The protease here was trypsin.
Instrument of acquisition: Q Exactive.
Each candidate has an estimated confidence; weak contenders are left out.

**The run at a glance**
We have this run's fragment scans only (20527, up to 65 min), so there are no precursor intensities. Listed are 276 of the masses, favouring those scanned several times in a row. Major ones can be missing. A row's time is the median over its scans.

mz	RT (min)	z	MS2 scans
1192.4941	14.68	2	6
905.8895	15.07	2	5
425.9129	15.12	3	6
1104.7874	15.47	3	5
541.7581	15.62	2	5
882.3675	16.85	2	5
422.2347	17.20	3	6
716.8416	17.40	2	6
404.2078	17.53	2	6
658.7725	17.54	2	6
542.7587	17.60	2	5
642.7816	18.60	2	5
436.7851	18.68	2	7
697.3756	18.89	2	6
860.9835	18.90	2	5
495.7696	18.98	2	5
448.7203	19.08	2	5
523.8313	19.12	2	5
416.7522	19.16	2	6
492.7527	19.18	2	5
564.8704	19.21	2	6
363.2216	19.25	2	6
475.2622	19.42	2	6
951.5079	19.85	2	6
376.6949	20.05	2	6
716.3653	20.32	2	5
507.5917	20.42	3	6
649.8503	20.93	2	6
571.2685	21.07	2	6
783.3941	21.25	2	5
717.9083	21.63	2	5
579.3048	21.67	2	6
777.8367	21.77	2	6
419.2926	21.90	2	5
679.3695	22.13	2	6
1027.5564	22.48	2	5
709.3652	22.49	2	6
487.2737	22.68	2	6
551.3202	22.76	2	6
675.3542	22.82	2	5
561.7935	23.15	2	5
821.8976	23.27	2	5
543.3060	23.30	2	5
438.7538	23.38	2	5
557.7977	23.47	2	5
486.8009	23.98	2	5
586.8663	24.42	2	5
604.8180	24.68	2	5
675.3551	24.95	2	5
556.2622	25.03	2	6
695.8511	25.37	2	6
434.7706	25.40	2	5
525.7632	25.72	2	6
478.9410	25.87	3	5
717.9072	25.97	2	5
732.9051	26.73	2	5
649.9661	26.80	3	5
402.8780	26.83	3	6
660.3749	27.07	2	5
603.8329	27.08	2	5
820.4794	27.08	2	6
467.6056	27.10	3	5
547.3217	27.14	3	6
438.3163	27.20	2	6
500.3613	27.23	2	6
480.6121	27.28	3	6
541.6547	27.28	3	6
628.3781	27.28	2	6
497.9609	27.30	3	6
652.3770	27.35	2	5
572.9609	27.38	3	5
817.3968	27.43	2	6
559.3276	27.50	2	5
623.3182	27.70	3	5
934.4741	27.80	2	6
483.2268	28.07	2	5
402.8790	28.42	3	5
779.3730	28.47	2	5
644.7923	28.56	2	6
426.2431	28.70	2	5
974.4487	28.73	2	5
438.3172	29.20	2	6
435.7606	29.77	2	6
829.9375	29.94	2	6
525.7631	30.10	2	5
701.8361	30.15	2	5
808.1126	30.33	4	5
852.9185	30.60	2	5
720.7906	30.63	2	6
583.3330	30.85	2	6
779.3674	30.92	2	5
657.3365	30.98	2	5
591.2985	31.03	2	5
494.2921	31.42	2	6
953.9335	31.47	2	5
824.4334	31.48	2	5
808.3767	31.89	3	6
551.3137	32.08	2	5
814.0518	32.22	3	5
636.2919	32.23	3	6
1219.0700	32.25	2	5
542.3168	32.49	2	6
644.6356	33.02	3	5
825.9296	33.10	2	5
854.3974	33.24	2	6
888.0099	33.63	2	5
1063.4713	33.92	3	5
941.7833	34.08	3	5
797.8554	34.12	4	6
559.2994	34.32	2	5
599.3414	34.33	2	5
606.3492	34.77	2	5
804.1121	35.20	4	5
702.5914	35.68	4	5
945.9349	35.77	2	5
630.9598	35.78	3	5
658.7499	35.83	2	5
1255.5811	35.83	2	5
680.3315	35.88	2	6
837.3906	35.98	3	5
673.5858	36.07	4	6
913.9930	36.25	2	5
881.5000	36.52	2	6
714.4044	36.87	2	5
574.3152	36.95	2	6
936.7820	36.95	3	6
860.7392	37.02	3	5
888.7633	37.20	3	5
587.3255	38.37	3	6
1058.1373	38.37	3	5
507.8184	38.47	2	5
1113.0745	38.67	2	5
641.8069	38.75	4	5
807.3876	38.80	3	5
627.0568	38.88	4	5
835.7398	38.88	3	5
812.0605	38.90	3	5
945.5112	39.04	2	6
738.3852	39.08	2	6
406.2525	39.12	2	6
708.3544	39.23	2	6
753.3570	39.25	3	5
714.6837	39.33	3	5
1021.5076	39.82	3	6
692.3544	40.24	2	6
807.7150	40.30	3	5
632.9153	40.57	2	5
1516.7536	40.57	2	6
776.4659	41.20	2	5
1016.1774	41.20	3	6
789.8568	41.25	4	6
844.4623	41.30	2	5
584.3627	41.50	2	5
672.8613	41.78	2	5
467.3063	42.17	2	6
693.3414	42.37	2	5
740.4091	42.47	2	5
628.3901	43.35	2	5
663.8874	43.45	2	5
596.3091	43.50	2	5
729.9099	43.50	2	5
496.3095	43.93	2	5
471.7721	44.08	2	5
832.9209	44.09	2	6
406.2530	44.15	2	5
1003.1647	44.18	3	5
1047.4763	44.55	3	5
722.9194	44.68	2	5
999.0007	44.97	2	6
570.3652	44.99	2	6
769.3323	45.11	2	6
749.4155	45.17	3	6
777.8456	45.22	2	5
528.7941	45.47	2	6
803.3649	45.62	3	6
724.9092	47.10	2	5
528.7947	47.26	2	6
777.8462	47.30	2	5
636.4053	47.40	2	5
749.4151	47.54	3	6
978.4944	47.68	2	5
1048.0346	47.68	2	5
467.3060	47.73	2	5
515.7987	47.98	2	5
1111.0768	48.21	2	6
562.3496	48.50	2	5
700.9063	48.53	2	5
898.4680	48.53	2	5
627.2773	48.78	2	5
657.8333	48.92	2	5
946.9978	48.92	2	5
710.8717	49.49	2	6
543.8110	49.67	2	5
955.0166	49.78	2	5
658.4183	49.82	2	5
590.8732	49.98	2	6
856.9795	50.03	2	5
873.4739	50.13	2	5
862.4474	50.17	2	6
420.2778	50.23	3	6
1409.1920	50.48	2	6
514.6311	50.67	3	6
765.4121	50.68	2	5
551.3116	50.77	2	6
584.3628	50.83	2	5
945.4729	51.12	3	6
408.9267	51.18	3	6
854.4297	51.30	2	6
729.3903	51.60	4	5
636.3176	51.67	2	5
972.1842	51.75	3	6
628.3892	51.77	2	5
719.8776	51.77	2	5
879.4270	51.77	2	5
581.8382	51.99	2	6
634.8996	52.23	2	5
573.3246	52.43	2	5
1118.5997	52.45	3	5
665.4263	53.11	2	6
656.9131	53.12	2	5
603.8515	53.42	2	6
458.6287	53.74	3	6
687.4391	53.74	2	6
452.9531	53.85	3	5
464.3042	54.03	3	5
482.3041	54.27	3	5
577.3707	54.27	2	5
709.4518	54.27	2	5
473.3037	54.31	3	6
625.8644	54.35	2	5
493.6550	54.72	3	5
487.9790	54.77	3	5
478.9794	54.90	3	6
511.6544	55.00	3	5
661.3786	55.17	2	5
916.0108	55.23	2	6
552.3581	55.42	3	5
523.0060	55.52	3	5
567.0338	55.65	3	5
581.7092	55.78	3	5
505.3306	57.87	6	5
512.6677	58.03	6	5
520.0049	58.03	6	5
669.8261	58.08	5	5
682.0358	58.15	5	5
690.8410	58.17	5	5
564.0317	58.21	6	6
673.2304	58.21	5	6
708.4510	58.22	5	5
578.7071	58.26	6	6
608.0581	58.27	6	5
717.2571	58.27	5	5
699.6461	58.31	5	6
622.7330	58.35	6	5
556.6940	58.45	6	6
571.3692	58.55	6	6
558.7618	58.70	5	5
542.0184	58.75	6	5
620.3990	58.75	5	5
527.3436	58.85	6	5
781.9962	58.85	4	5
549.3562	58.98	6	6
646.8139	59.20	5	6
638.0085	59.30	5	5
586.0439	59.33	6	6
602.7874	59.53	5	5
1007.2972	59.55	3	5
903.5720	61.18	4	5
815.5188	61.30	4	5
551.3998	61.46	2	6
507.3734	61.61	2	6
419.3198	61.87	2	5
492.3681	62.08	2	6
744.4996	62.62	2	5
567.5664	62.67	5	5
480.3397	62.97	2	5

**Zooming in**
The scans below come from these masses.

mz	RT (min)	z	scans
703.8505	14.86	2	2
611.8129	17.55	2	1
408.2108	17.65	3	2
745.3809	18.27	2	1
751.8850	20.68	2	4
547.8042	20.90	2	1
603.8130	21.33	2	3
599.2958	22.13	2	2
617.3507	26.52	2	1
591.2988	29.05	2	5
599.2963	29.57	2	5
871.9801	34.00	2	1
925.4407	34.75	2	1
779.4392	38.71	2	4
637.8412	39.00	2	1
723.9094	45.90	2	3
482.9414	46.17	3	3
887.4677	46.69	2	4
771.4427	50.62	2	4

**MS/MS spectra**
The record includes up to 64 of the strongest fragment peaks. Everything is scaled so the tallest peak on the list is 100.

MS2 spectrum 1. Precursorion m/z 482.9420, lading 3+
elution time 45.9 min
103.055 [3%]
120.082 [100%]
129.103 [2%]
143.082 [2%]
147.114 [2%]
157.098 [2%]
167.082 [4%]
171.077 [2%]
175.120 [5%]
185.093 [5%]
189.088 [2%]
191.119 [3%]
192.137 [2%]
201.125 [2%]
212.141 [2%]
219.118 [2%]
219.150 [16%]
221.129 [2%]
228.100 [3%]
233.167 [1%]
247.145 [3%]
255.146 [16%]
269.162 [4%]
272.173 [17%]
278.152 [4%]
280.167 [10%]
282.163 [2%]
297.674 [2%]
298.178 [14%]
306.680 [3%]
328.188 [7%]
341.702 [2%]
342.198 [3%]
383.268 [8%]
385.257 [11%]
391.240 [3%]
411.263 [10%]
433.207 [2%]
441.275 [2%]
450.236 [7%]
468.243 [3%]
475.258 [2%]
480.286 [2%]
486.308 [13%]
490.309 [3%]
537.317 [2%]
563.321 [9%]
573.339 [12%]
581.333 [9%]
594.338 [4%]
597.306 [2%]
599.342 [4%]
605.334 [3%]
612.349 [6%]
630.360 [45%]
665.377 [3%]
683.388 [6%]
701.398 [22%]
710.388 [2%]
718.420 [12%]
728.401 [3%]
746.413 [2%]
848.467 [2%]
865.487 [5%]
Peptide call: PSLISTFAGSTIPR
Posterior probability: 50%
Runners-up: PSLISTFAGSTLPR, 50%
These differ only by I and L, which have the same mass.
Fragment assignments for the first candidate:
mz,ion
120.082,immonium F
157.098,a2
167.082,b2-H2O
171.077,internal ST-H2O
175.120,y1
185.093,b2
189.088,internal ST
201.125,internal SL
255.146,y2-NH3
272.173,y2
280.167,b3-H2O
298.178,b3
306.680,y6-H2O^2
342.198,y7-H2O^2
383.268,a4
385.257,y3
411.263,b4
475.258,y9^2
480.286,b5-H2O
486.308,y4
573.339,y5
581.333,b6-H2O
599.342,b6
612.349,y6-H2O
630.360,y6
683.388,y7-H2O
701.398,y7
718.420,a7
728.401,b7-H2O
746.413,b7
848.467,y8

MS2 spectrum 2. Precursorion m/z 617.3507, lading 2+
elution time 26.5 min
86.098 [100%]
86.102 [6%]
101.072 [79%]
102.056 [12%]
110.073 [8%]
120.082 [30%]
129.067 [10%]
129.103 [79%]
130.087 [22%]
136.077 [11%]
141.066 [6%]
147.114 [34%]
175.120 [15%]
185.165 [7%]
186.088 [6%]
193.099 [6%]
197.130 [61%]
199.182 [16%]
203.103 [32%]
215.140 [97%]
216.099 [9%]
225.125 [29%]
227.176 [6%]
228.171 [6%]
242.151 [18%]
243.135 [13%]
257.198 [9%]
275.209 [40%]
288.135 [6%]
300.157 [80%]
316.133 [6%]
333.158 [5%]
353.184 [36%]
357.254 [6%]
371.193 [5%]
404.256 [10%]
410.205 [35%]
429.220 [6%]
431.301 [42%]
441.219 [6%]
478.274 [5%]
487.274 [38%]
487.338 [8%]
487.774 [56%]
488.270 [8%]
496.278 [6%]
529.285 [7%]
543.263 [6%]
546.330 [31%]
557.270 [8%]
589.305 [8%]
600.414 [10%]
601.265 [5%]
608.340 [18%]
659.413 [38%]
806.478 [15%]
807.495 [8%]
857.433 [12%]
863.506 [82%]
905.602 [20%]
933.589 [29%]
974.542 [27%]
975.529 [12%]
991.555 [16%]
Peptide call: ELQGFLDGVKK
Posterior probability: 99%
Fragment assignments:
mz,ion
86.098,immonium L/I
101.072,immonium Q
102.056,a1
120.082,immonium F
129.103,y1-H2O
130.087,y1-NH3
147.114,y1
186.088,internal QG
215.140,a2
225.125,b2-H2O
228.171,internal VK
242.151,internal LQ
243.135,b2
257.198,y2-H2O
275.209,y2
333.158,internal QGF
353.184,b3-H2O
357.254,y3-NH3
371.193,b3
410.205,b4-H2O
431.301,y4
487.274,y9-H2O^2
487.774,y9-NH3^2
496.278,y9^2
546.330,y5
557.270,b5-H2O
608.340,parent-H2O^2
659.413,y6
806.478,y7
863.506,y8
974.542,y9-NH3
991.555,y9

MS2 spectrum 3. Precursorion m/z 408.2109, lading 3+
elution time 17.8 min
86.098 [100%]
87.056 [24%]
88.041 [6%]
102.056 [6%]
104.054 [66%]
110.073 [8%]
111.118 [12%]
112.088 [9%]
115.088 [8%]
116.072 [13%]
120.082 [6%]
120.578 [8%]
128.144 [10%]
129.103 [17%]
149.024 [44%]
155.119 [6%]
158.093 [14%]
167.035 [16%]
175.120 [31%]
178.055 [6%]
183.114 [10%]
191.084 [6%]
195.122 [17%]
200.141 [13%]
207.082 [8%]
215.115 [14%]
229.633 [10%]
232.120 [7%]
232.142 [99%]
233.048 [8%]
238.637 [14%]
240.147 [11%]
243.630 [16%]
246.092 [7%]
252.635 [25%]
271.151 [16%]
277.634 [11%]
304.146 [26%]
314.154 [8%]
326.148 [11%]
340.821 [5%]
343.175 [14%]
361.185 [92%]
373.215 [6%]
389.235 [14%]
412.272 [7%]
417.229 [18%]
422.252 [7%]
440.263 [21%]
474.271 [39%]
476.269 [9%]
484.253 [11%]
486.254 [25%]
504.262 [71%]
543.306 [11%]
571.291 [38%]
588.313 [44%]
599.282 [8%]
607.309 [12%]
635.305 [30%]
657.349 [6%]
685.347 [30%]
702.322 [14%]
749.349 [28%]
Peptide call: RM[Oxidation]LSMNIEGR
Posterior probability: 99%
Fragment assignments:
mz,ion
86.098,immonium L/I
87.056,immonium N
102.056,immonium E
104.054,immonium M
112.088,immonium R-NH3
158.093,y1-NH3
175.120,y1
215.115,y2-NH3
232.142,y2
240.147,b2-CH4SO
243.630,b4-H2O^2
246.092,internal MN
252.635,b4^2
304.146,b2
343.175,y3-H2O
361.185,y3
389.235,a3
417.229,b3
440.263,b4-CH4SO
474.271,y4
476.269,a4
486.254,b4-H2O
504.262,b4
571.291,y5-NH3
588.313,y5
607.309,a5
635.305,b5
685.347,b6-CH4SO
702.322,y6-NH3
749.349,b6

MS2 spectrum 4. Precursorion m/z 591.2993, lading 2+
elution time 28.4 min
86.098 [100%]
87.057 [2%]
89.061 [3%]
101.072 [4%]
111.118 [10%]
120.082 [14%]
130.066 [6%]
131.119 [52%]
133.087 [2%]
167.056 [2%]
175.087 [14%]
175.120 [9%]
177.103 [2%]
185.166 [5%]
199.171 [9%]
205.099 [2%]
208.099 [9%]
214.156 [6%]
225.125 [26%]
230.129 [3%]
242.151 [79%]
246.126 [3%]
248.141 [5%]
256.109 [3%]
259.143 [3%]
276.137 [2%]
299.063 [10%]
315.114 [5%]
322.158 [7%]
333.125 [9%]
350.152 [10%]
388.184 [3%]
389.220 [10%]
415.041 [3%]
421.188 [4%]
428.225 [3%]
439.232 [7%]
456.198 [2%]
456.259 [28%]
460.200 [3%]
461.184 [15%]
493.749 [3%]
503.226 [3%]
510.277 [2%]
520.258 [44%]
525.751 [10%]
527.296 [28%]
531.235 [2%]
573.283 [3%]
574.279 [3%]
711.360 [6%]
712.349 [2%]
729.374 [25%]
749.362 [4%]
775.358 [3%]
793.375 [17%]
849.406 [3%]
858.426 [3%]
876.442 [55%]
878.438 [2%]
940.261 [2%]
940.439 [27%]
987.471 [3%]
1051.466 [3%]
Peptide call: LAGFLMQMDR
Posterior probability: 90%
Fragment assignments:
mz,ion
86.098,immonium L/I
101.072,immonium Q
120.082,immonium F
175.120,y1
214.156,a3
242.151,b3
276.137,internal AGF
388.184,y6-H2O^2
389.220,b4
421.188,y3
520.258,internal FLMQ
525.751,y9-H2O^2
531.235,y4-H2O
775.358,y6-H2O
793.375,y6
940.439,y7
1051.466,y9-NH3

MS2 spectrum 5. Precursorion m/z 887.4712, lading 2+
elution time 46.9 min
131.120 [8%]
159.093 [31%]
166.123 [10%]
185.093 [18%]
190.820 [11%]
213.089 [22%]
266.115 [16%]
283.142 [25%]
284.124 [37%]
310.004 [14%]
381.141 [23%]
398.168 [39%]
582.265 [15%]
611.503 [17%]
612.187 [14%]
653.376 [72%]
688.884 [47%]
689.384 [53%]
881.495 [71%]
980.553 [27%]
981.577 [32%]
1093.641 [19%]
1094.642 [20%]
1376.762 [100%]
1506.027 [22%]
Peptide call: DPANPGELVLDHIVER
Posterior probability: 90%
Fragment assignments:
mz,ion
185.093,a2
213.089,b2
266.115,b3-H2O
283.142,internal PAN
284.124,b3
381.141,b4-NH3
398.168,b4
653.376,y5
688.884,y12^2
689.384,y12^2 M+1
881.495,y7
980.553,y8
1093.641,y9
1094.642,y9 M+1
1376.762,y12

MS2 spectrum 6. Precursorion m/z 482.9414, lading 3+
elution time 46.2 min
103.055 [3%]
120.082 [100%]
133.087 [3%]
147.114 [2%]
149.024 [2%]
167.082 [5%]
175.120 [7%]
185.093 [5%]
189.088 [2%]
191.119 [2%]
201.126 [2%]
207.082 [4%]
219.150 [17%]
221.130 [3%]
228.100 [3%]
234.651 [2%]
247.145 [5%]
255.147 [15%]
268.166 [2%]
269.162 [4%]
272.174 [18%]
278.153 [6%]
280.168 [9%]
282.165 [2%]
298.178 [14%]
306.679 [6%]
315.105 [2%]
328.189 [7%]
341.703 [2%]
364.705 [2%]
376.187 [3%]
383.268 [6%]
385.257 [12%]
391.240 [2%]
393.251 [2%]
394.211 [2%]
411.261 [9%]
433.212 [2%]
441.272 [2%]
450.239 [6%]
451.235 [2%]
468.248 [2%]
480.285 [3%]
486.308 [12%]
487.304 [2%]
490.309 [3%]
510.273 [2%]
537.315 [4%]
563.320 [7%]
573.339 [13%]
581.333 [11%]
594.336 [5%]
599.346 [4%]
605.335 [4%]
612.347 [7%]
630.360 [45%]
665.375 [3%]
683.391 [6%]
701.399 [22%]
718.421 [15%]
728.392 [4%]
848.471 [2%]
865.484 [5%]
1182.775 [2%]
Peptide call: PSLISTFAGSTIPR
Posterior probability: 50%
Runners-up: PSLISTFAGSTLPR, 50%
These differ only by I and L, which have the same mass.
Fragment assignments for the first candidate:
mz,ion
120.082,immonium F
167.082,b2-H2O
175.120,y1
185.093,b2
189.088,internal ST
201.126,internal SL
234.651,y4-H2O^2
255.147,y2-NH3
272.174,y2
280.168,b3-H2O
298.178,b3
306.679,y6-H2O^2
383.268,a4
385.257,y3
393.251,b4-H2O
411.261,b4
480.285,b5-H2O
486.308,y4
573.339,y5
581.333,b6-H2O
599.346,b6
612.347,y6-H2O
630.360,y6
683.391,y7-H2O
701.399,y7
848.471,y8

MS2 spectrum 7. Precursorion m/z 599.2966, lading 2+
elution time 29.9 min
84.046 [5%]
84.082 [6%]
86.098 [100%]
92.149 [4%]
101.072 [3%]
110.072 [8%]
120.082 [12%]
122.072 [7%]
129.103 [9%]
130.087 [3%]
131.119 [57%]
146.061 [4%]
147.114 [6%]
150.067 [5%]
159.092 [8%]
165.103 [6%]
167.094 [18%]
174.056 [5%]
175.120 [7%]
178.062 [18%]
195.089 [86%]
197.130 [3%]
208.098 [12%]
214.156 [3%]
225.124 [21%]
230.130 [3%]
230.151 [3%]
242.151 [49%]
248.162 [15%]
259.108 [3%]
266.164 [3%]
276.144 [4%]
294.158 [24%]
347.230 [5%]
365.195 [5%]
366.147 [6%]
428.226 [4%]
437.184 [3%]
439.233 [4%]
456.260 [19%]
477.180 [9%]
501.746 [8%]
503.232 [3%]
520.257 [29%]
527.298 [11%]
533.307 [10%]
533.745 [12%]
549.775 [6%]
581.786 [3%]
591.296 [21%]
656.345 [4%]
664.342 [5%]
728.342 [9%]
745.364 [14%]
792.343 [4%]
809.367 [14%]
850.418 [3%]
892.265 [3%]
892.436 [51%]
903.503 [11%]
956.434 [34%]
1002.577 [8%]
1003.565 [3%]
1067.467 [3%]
Relative to scan 4, the neutral mass is about 15.99 Da heavier. Recurring here: scan 4's b3 and y1. Moved by the same mass: scan 4's y3 to 437.184, y6 to 809.367, y7 to 956.434.
Peptide call: LAGFLMQM[Oxidation]DR
Posterior probability: 85%
Fragment assignments:
mz,ion
84.046,immonium Q-NH3
86.098,immonium L/I
101.072,immonium Q
120.082,immonium F
175.120,y1
214.156,a3
242.151,b3
437.184,y3
533.745,y9-H2O^2
792.343,y6-NH3
809.367,y6
892.436,y7-CH4SO
956.434,y7
1067.467,y9-NH3

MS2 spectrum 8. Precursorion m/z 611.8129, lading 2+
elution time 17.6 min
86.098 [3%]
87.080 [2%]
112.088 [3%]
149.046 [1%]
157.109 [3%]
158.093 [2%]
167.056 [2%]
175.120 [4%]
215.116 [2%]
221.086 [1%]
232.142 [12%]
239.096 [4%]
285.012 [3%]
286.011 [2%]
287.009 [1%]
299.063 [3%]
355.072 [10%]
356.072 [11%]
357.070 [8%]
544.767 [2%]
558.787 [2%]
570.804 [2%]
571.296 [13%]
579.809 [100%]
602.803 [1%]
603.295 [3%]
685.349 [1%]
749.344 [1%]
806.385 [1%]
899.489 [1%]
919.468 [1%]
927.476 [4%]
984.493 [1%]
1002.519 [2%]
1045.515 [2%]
Same neutral mass as scan 3, in a different charge state and at about the same time. Recurring here: scan 3's b6, y1 and y2.
Peptide call: RM[Oxidation]LSMNIEGR
Posterior probability: 90%
Fragment assignments:
mz,ion
86.098,immonium L/I
112.088,immonium R-NH3
157.109,y1-H2O
158.093,y1-NH3
175.120,y1
215.116,y2-NH3
232.142,y2
579.809,parent-CH4SO^2
602.803,parent-H2O^2
603.295,parent-NH3^2
685.349,b6-CH4SO
749.344,b6
806.385,y7
919.468,y8
927.476,b8-CH4SO
984.493,b9-CH4SO

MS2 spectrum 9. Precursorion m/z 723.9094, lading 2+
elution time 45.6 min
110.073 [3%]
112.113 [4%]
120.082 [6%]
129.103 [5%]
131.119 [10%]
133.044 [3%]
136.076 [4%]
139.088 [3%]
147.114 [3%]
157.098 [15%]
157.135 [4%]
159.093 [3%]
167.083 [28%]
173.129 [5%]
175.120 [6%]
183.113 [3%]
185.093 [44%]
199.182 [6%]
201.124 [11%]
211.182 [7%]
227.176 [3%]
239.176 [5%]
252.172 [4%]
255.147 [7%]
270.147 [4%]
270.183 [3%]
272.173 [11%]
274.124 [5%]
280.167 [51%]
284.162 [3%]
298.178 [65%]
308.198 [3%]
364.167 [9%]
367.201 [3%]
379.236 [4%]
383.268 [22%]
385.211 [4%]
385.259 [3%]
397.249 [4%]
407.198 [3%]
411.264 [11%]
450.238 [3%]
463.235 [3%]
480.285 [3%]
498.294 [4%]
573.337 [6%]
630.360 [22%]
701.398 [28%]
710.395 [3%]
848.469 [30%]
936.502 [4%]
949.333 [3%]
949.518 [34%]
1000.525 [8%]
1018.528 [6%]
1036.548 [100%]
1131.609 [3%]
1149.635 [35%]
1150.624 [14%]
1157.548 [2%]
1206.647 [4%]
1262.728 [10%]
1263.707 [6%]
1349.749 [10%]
Peptide call: PSLISTFAGSTIPR
Posterior probability: 50%
Runners-up: PSLISTFAGSTLPR, 50%
These differ only by I and L, which have the same mass.
Fragment assignments for the first candidate:
mz,ion
120.082,immonium F
157.098,a2
167.083,b2-H2O
173.129,internal SL-CO
175.120,y1
183.113,internal SL-H2O
185.093,b2
199.182,internal LI-CO
201.124,internal SL
227.176,internal LI
255.147,y2-NH3
270.183,a3
272.173,y2
280.167,b3-H2O
298.178,b3
383.268,a4
385.259,y3
407.198,internal STFA
411.264,b4
480.285,b5-H2O
498.294,b5
573.337,y5
630.360,y6
701.398,y7
848.469,y8
949.518,y9
1018.528,y10-H2O
1036.548,y10
1131.609,y11-H2O
1149.635,y11
1262.728,y12
1349.749,y13

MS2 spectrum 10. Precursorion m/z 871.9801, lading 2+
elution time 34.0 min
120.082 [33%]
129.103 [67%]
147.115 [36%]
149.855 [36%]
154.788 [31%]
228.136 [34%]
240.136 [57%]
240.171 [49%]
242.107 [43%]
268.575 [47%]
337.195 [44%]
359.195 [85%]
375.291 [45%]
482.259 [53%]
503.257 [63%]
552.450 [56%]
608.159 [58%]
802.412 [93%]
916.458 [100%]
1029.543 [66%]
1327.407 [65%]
Peptide call: EKEITIINPAQFPDK
Posterior probability: 90%
Fragment assignments:
mz,ion
120.082,immonium F
129.103,y1-H2O
147.115,y1
228.136,internal IN
240.136,b2-H2O
359.195,y3
482.259,b4-H2O
802.412,y7
916.458,y8
1029.543,y9

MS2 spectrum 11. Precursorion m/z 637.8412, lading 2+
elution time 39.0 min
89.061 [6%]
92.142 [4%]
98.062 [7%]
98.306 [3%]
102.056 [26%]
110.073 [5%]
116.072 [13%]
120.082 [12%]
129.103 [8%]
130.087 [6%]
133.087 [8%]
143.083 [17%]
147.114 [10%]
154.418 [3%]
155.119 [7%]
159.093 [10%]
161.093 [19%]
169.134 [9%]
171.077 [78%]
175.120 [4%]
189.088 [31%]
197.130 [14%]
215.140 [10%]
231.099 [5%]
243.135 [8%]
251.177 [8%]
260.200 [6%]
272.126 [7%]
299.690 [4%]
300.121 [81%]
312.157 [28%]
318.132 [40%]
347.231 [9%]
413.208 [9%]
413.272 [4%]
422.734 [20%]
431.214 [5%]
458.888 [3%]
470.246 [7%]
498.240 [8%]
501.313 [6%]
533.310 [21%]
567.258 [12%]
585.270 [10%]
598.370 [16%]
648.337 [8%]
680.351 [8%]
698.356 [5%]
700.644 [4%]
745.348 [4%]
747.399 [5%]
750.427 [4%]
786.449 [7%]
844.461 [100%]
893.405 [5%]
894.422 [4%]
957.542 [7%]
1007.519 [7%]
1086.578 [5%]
Peptide call: STELPVDWSIK
Posterior probability: 99%
Fragment assignments:
mz,ion
102.056,immonium E
129.103,y1-H2O
130.087,y1-NH3
147.114,y1
159.093,immonium W
161.093,a2
169.134,internal PV-CO
171.077,b2-H2O
189.088,b2
197.130,internal PV
215.140,internal EL-CO
231.099,internal TE
243.135,internal EL
260.200,y2
300.121,b3-H2O
312.157,internal PVD
318.132,b3
347.231,y3
413.208,b4-H2O
422.734,y7^2
431.214,b4
498.240,internal PVDW
533.310,y4
585.270,internal PVDWS
648.337,y5
698.356,internal PVDWSI
747.399,y6
844.461,y7
957.542,y8
1086.578,y9

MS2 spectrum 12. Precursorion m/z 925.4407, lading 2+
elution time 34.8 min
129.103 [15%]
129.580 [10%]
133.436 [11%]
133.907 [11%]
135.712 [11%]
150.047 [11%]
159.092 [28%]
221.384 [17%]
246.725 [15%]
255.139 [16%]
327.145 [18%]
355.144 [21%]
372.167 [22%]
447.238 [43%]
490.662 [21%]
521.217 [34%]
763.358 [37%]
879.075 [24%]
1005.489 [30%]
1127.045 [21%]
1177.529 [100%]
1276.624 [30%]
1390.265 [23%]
Peptide call: QGWTTVGDLEGC[Carbamidomethyl]VHYK
Posterior probability: 90%
Fragment assignments:
mz,ion
129.103,y1-H2O
159.092,immonium W
355.144,b3-NH3
372.167,b3
447.238,y3
763.358,y6
1005.489,y8
1177.529,y10
1276.624,y11

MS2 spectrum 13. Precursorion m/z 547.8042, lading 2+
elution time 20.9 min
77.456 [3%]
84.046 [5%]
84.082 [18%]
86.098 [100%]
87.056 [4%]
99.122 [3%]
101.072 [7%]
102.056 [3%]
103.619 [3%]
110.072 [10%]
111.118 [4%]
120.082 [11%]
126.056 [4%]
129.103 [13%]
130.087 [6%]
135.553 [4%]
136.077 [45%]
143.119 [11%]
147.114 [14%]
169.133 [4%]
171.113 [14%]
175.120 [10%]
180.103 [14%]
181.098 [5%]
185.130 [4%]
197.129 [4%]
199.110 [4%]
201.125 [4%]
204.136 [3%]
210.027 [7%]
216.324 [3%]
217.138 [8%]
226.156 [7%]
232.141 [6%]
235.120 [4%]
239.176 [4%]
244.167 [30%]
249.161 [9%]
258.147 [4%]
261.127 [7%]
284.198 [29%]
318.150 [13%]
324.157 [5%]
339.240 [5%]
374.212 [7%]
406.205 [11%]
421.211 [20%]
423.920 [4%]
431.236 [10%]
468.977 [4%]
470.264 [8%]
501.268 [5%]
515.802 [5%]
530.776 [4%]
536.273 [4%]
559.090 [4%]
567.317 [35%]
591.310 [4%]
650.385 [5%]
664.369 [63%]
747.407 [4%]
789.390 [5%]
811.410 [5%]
Peptide call: LGLM[Oxidation]PPPEPK
Posterior probability: 99%
Fragment assignments:
mz,ion
84.046,immonium E-H2O
84.082,immonium K-NH3
86.098,immonium L/I
102.056,immonium E
129.103,y1-H2O
130.087,y1-NH3
143.119,a2
147.114,y1
171.113,b2
226.156,y2-H2O
244.167,y2
261.127,internal LM[Oxidation]
284.198,b3
318.150,internal GLM[Oxidation]
324.157,internal PPE
406.205,y7^2
421.211,internal PPPE
431.236,b4
470.264,y4
515.802,parent-CH4SO^2
567.317,y5
664.369,y6
747.407,y7-CH4SO
811.410,y7

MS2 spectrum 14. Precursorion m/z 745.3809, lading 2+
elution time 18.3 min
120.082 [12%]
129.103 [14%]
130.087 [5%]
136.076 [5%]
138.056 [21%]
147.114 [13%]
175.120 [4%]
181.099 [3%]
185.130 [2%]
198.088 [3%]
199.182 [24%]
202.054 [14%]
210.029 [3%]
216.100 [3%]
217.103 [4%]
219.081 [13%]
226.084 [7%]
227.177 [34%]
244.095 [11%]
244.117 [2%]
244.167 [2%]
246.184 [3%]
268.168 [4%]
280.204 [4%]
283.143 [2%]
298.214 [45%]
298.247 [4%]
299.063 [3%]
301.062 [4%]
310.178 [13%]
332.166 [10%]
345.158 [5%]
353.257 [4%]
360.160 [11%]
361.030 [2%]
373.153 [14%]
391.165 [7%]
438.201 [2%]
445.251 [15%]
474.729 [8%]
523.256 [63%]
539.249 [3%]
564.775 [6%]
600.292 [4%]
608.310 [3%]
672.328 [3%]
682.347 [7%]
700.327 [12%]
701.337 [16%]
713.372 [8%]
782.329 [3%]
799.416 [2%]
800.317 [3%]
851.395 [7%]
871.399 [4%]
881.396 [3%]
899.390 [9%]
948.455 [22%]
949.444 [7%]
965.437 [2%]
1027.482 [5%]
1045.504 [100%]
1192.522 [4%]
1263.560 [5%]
Peptide call: LLAM[Oxidation]PPNETC[Carbamidomethyl]TVK
Posterior probability: 99%
Fragment assignments:
mz,ion
129.103,y1-H2O
130.087,y1-NH3
147.114,y1
185.130,internal LA
199.182,a2
216.100,internal NE-CO
219.081,internal AM[Oxidation]
226.084,internal NE-H2O
227.177,b2
244.095,internal NE
246.184,y2
280.204,b3-H2O
298.214,b3
332.166,internal LAM[Oxidation]
438.201,internal PPNE
445.251,b4
474.729,y8^2
523.256,y9^2
539.249,internal PPNET
608.310,y5
851.395,y7
948.455,y8
1045.504,y9

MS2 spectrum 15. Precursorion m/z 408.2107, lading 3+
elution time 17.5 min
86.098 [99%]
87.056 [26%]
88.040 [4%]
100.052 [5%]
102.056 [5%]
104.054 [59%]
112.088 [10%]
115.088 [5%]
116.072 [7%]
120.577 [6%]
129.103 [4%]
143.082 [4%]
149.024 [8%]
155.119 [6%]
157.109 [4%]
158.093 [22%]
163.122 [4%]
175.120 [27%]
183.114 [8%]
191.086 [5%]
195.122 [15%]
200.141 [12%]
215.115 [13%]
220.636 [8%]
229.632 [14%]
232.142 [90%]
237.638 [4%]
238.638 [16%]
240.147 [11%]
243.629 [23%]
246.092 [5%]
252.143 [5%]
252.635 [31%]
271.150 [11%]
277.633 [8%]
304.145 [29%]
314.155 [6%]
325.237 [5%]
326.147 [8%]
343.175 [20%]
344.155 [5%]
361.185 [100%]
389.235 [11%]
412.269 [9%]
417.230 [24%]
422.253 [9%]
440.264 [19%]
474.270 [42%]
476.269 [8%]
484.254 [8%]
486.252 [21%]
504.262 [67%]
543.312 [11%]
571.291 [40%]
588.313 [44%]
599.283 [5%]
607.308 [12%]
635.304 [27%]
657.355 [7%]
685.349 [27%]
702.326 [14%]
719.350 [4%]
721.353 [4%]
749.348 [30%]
Same precursor as scan 3 and at about the same time. Shared peaks include that scan's b4^2, b5, b6, y1, y2, y3, y4 and y5.
Peptide call: RM[Oxidation]LSMNIEGR
Posterior probability: 99%
Fragment assignments:
mz,ion
86.098,immonium L/I
87.056,immonium N
102.056,immonium E
104.054,immonium M
112.088,immonium R-NH3
157.109,y1-H2O
158.093,y1-NH3
175.120,y1
215.115,y2-NH3
232.142,y2
237.638,y4^2
240.147,b2-CH4SO
243.629,b4-H2O^2
246.092,internal MN
252.635,b4^2
304.145,b2
343.175,y3-H2O
344.155,y3-NH3
361.185,y3
389.235,a3
417.230,b3
440.264,b4-CH4SO
474.270,y4
476.269,a4
486.252,b4-H2O
504.262,b4
571.291,y5-NH3
588.313,y5
607.308,a5
635.304,b5
685.349,b6-CH4SO
702.326,y6-NH3
719.350,y6
721.353,a6
749.348,b6

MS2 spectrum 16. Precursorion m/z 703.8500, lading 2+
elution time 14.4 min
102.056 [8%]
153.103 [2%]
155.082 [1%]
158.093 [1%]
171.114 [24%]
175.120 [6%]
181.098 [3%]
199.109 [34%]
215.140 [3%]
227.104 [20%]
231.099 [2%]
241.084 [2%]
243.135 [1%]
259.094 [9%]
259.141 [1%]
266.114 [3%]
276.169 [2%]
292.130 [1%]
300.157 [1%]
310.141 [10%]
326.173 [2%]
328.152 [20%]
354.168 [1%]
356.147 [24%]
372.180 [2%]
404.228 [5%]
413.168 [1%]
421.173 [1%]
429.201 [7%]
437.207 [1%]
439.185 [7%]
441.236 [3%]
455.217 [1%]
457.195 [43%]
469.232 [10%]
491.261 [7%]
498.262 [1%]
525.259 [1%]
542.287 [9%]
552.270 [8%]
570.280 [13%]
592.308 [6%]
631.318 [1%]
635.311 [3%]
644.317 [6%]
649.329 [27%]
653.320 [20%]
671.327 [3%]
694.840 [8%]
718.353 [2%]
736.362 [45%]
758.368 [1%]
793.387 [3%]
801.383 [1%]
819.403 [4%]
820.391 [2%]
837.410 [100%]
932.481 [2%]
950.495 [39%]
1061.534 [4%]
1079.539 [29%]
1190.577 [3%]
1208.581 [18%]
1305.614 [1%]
Peptide call: TPEEITSGTGGTTR
Posterior probability: 40%
Runners-up: TPEEITSGTSGATR, 35%; TPEEITSGTSGTAR, 15%
The fragments do not clearly separate these candidates.
Fragment assignments for the first candidate:
mz,ion
102.056,immonium E
158.093,y1-NH3
171.114,a2
175.120,y1
181.098,b2-H2O
199.109,b2
215.140,internal IT
227.104,internal PE
231.099,internal EE-CO
241.084,internal EE-H2O
243.135,internal EI
259.094,internal EE
259.141,y2-NH3
276.169,y2
300.157,a3
310.141,b3-H2O
328.152,b3
354.168,internal EEI-H2O
356.147,internal PEE
372.180,internal EEI
429.201,a4
439.185,b4-H2O
457.195,b4
469.232,internal PEEI
491.261,y5
542.287,a5
552.270,b5-H2O
570.280,b5
592.308,y6
631.318,y7-H2O
644.317,y13-H2O^2
649.329,y7
653.320,y13^2
671.327,b6
694.840,parent-H2O^2
718.353,y8-H2O
736.362,y8
819.403,y9-H2O
820.391,y9-NH3
837.410,y9
932.481,y10-H2O
950.495,y10
1061.534,y11-H2O
1079.539,y11
1190.577,y12-H2O
1208.581,y12

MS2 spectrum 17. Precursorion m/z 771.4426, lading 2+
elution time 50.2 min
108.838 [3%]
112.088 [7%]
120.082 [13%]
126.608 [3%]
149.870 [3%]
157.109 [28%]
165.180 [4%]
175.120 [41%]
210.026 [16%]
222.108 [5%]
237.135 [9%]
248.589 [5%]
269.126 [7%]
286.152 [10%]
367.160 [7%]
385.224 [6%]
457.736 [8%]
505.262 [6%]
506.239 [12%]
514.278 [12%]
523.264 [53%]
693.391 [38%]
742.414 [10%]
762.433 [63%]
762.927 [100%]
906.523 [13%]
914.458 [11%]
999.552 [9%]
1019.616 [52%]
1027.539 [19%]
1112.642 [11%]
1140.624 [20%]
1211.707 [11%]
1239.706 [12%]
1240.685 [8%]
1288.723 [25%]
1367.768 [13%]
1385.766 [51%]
Peptide call: RPPGDIMFLLVQR
Posterior probability: 99%
Fragment assignments:
mz,ion
112.088,immonium R-NH3
120.082,immonium F
157.109,y1-H2O
175.120,y1
237.135,b2-NH3
286.152,y2-NH3
385.224,y3-NH3
457.736,b8^2
505.262,b9-H2O^2
506.239,b5-NH3
514.278,b9^2
523.264,b5
693.391,y12^2
762.433,parent-H2O^2
762.927,parent-NH3^2
906.523,y7
914.458,b8
999.552,a9
1019.616,y8
1027.539,b9
1112.642,a10
1140.624,b10
1211.707,a11
1239.706,b11
1288.723,y11
1367.768,b12
1385.766,y12

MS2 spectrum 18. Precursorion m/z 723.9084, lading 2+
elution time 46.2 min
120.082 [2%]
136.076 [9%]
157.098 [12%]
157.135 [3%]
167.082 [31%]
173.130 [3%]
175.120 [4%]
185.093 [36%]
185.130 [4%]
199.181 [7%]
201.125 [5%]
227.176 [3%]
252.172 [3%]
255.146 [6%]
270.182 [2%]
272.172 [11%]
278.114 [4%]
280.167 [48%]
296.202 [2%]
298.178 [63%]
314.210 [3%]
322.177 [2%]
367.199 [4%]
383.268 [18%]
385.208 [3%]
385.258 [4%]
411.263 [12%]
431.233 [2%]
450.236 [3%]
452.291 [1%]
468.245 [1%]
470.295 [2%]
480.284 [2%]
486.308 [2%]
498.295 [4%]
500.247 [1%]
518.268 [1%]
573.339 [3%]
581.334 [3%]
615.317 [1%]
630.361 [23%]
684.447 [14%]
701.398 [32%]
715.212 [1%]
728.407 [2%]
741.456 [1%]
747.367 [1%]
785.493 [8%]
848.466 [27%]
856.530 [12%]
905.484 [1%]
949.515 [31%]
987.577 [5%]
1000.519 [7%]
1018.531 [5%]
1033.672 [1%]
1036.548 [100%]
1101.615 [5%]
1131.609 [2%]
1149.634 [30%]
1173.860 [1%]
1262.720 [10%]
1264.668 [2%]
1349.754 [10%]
Peptide call: PSLISTFAGSTIPR
Posterior probability: 50%
Runners-up: PSLISTFAGSTLPR, 50%
These differ only by I and L, which have the same mass.
Fragment assignments for the first candidate:
mz,ion
120.082,immonium F
157.098,a2
167.082,b2-H2O
173.130,internal SL-CO
175.120,y1
185.093,b2
199.181,internal LI-CO
201.125,internal SL
227.176,internal LI
255.146,y2-NH3
270.182,a3
272.172,y2
280.167,b3-H2O
298.178,b3
314.210,internal SLI
383.268,a4
385.258,y3
411.263,b4
480.284,b5-H2O
486.308,y4
498.295,b5
573.339,y5
581.334,b6-H2O
630.361,y6
701.398,y7
728.407,b7-H2O
848.466,y8
949.515,y9
1018.531,y10-H2O
1036.548,y10
1149.634,y11
1262.720,y12
1349.754,y13

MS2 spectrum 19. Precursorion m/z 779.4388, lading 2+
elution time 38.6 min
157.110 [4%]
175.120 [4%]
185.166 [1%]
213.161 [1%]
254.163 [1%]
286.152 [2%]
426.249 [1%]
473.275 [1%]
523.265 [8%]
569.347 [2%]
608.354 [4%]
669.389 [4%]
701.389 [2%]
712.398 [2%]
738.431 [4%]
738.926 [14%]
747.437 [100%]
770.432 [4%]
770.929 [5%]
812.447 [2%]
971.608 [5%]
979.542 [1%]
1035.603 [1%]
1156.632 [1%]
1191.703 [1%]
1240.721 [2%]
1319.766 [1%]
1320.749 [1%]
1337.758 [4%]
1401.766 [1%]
Compared with scan 17, this peptide measures about 15.99 Da heavier. Recurring here: scan 17's b5 and y1. Moved by the same mass, divided by the ion's charge: that scan's b10 to 1156.632, y8 to 1035.603, y12 to 1401.766, y12^2 to 701.389.
Peptide call: RPPGDIM[Oxidation]FLLVQR
Posterior probability: 90%
Fragment assignments:
mz,ion
157.110,y1-H2O
175.120,y1
254.163,b2
286.152,y2-NH3
523.265,b5
669.389,y12-CH4SO^2
701.389,y12^2
747.437,parent-CH4SO^2
770.432,parent-H2O^2
770.929,parent-NH3^2
971.608,y8-CH4SO
979.542,b9-CH4SO
1035.603,y8
1156.632,b10
1191.703,b11-CH4SO
1240.721,y11-CH4SO
1337.758,y12-CH4SO
1401.766,y12

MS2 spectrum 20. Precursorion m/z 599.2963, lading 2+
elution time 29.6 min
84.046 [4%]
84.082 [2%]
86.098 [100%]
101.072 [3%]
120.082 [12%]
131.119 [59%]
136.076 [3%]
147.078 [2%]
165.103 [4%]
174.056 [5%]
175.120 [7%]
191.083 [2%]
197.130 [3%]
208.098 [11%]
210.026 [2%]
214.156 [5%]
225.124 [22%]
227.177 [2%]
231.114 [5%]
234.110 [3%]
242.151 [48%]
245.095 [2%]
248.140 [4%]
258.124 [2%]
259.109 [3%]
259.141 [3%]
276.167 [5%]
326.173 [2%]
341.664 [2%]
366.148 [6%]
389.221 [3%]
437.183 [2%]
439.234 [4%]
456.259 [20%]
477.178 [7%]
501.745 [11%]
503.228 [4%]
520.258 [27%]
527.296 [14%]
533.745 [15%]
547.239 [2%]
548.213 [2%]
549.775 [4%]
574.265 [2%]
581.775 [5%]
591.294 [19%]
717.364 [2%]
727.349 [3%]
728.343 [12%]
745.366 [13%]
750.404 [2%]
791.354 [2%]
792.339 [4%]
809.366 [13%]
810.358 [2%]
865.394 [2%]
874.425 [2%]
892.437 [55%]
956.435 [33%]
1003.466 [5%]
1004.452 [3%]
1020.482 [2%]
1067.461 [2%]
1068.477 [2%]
Same precursor as scan 7 and at about the same time. Recurring here: scan 7's b3, y1, y3, y6 and y7.
Peptide call: LAGFLMQM[Oxidation]DR
Posterior probability: 90%
Fragment assignments:
mz,ion
84.046,immonium Q-NH3
86.098,immonium L/I
101.072,immonium Q
120.082,immonium F
175.120,y1
214.156,a3
242.151,b3
389.221,b4
437.183,y3
520.258,internal FLMQ
533.745,y9-H2O^2
548.213,y4-NH3
745.366,y6-CH4SO
791.354,y6-H2O
792.339,y6-NH3
809.366,y6
892.437,y7-CH4SO
956.435,y7
1067.461,y9-NH3

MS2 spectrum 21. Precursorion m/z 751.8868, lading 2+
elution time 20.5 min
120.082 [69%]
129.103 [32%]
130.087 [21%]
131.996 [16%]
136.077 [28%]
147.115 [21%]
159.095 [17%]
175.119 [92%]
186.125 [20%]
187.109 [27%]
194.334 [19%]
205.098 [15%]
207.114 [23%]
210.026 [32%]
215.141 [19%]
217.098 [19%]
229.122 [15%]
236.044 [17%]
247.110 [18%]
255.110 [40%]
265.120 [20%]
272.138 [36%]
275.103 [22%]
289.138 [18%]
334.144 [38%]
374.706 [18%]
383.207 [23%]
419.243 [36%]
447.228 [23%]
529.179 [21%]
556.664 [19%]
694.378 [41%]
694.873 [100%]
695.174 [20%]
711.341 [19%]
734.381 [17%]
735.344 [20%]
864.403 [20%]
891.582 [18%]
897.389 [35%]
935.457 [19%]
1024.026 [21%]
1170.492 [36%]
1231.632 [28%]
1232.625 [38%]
Peptide call: unassigned

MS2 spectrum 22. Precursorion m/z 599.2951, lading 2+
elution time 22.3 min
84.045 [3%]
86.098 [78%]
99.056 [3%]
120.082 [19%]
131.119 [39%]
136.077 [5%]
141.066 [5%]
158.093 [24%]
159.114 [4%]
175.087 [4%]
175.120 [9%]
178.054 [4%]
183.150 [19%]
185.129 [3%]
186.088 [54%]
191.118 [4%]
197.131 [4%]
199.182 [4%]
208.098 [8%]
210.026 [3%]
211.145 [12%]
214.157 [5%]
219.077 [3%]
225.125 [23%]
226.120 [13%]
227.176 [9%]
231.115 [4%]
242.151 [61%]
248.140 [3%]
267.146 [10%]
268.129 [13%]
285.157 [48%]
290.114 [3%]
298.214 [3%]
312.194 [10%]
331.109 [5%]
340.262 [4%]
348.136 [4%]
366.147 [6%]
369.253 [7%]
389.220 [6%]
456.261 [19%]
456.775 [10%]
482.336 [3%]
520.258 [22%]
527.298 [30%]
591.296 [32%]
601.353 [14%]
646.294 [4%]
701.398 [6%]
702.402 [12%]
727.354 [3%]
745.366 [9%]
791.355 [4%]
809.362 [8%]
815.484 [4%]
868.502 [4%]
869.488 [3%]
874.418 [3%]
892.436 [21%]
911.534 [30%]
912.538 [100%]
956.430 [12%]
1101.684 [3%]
Same precursor as scan 20, but 7 min earlier. A modification may sit on another residue here, which would move the fragments between the two sites. Shared peaks include that scan's b3, b4, y1, y6 and y7.
Peptide call: LAGFLM[Oxidation]QMDR
Posterior probability: 50%
Runners-up: LAGFLMQM[Oxidation]DR, 35%
The fragments leave the site open.
Fragment assignments for the first candidate:
mz,ion
84.045,immonium Q-NH3
86.098,immonium L/I
120.082,immonium F
158.093,y1-NH3
175.120,y1
185.129,b2
214.157,a3
242.151,b3
389.220,b4
745.366,y6-CH4SO
791.355,y6-H2O
809.362,y6
892.436,y7-CH4SO
956.430,y7

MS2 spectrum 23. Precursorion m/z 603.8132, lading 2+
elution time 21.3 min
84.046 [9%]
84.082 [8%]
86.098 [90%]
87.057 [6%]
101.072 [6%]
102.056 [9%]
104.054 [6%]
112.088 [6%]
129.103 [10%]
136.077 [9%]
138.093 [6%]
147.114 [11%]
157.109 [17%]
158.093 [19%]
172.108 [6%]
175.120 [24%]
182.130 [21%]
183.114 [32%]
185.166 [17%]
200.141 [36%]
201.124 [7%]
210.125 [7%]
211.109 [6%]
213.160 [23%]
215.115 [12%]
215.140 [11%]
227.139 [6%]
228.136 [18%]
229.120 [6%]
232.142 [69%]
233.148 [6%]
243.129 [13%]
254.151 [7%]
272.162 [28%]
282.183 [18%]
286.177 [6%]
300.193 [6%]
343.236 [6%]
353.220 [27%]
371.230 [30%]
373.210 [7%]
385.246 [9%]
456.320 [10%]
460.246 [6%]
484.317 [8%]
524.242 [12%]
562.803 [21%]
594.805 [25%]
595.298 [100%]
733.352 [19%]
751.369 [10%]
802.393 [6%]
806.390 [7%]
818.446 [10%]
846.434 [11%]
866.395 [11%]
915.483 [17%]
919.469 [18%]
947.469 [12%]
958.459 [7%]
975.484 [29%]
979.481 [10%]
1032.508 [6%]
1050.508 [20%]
Compared with scan 15, this peptide measures about 16.00 Da lighter. Recurring here: scan 15's y1 and y2. Moved by the same mass: that scan's b6 to 733.352.
Peptide call: RMLSMNIEGR
Posterior probability: 99%
Fragment assignments:
mz,ion
84.046,immonium E-H2O
86.098,immonium L/I
87.057,immonium N
102.056,immonium E
104.054,immonium M
112.088,immonium R-NH3
157.109,y1-H2O
158.093,y1-NH3
175.120,y1
183.114,internal LS-H2O
201.124,internal LS
215.115,y2-NH3
232.142,y2
460.246,y8^2
594.805,parent-H2O^2
595.298,parent-NH3^2
733.352,b6
806.390,y7
818.446,a7
846.434,b7
919.469,y8
958.459,b8-NH3
975.484,b8
1032.508,b9
1050.508,y9
Probable second peptide in the scan: QVLDNLTM[Oxidation]EK (2+), giving y1 147.114, b2 228.136, y4 524.242, y6 751.369, y7 866.395, y8 979.481

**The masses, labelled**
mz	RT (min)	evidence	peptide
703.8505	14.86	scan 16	TPEEITSGTGGTTR (only a guess)
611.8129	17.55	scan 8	RM[Oxidation]LSMNIEGR
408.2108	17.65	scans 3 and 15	RM[Oxidation]LSMNIEGR
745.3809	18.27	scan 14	LLAM[Oxidation]PPNETC[Carbamidomethyl]TVK
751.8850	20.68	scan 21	unassigned
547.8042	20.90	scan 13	LGLM[Oxidation]PPPEPK
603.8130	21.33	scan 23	RMLSMNIEGR
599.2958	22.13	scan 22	LAGFLM[Oxidation]QMDR (site uncertain)
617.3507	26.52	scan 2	ELQGFLDGVKK
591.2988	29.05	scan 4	LAGFLMQMDR
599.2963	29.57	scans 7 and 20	LAGFLMQM[Oxidation]DR
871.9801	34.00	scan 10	EKEITIINPAQFPDK
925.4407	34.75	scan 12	QGWTTVGDLEGC[Carbamidomethyl]VHYK
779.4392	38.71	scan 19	RPPGDIM[Oxidation]FLLVQR
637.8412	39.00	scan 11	STELPVDWSIK
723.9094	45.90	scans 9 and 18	PSLISTFAGSTIPR (I or L uncertain)
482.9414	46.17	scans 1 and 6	PSLISTFAGSTIPR (I or L uncertain)
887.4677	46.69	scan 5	DPANPGELVLDHIVER
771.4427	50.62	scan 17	RPPGDIMFLLVQR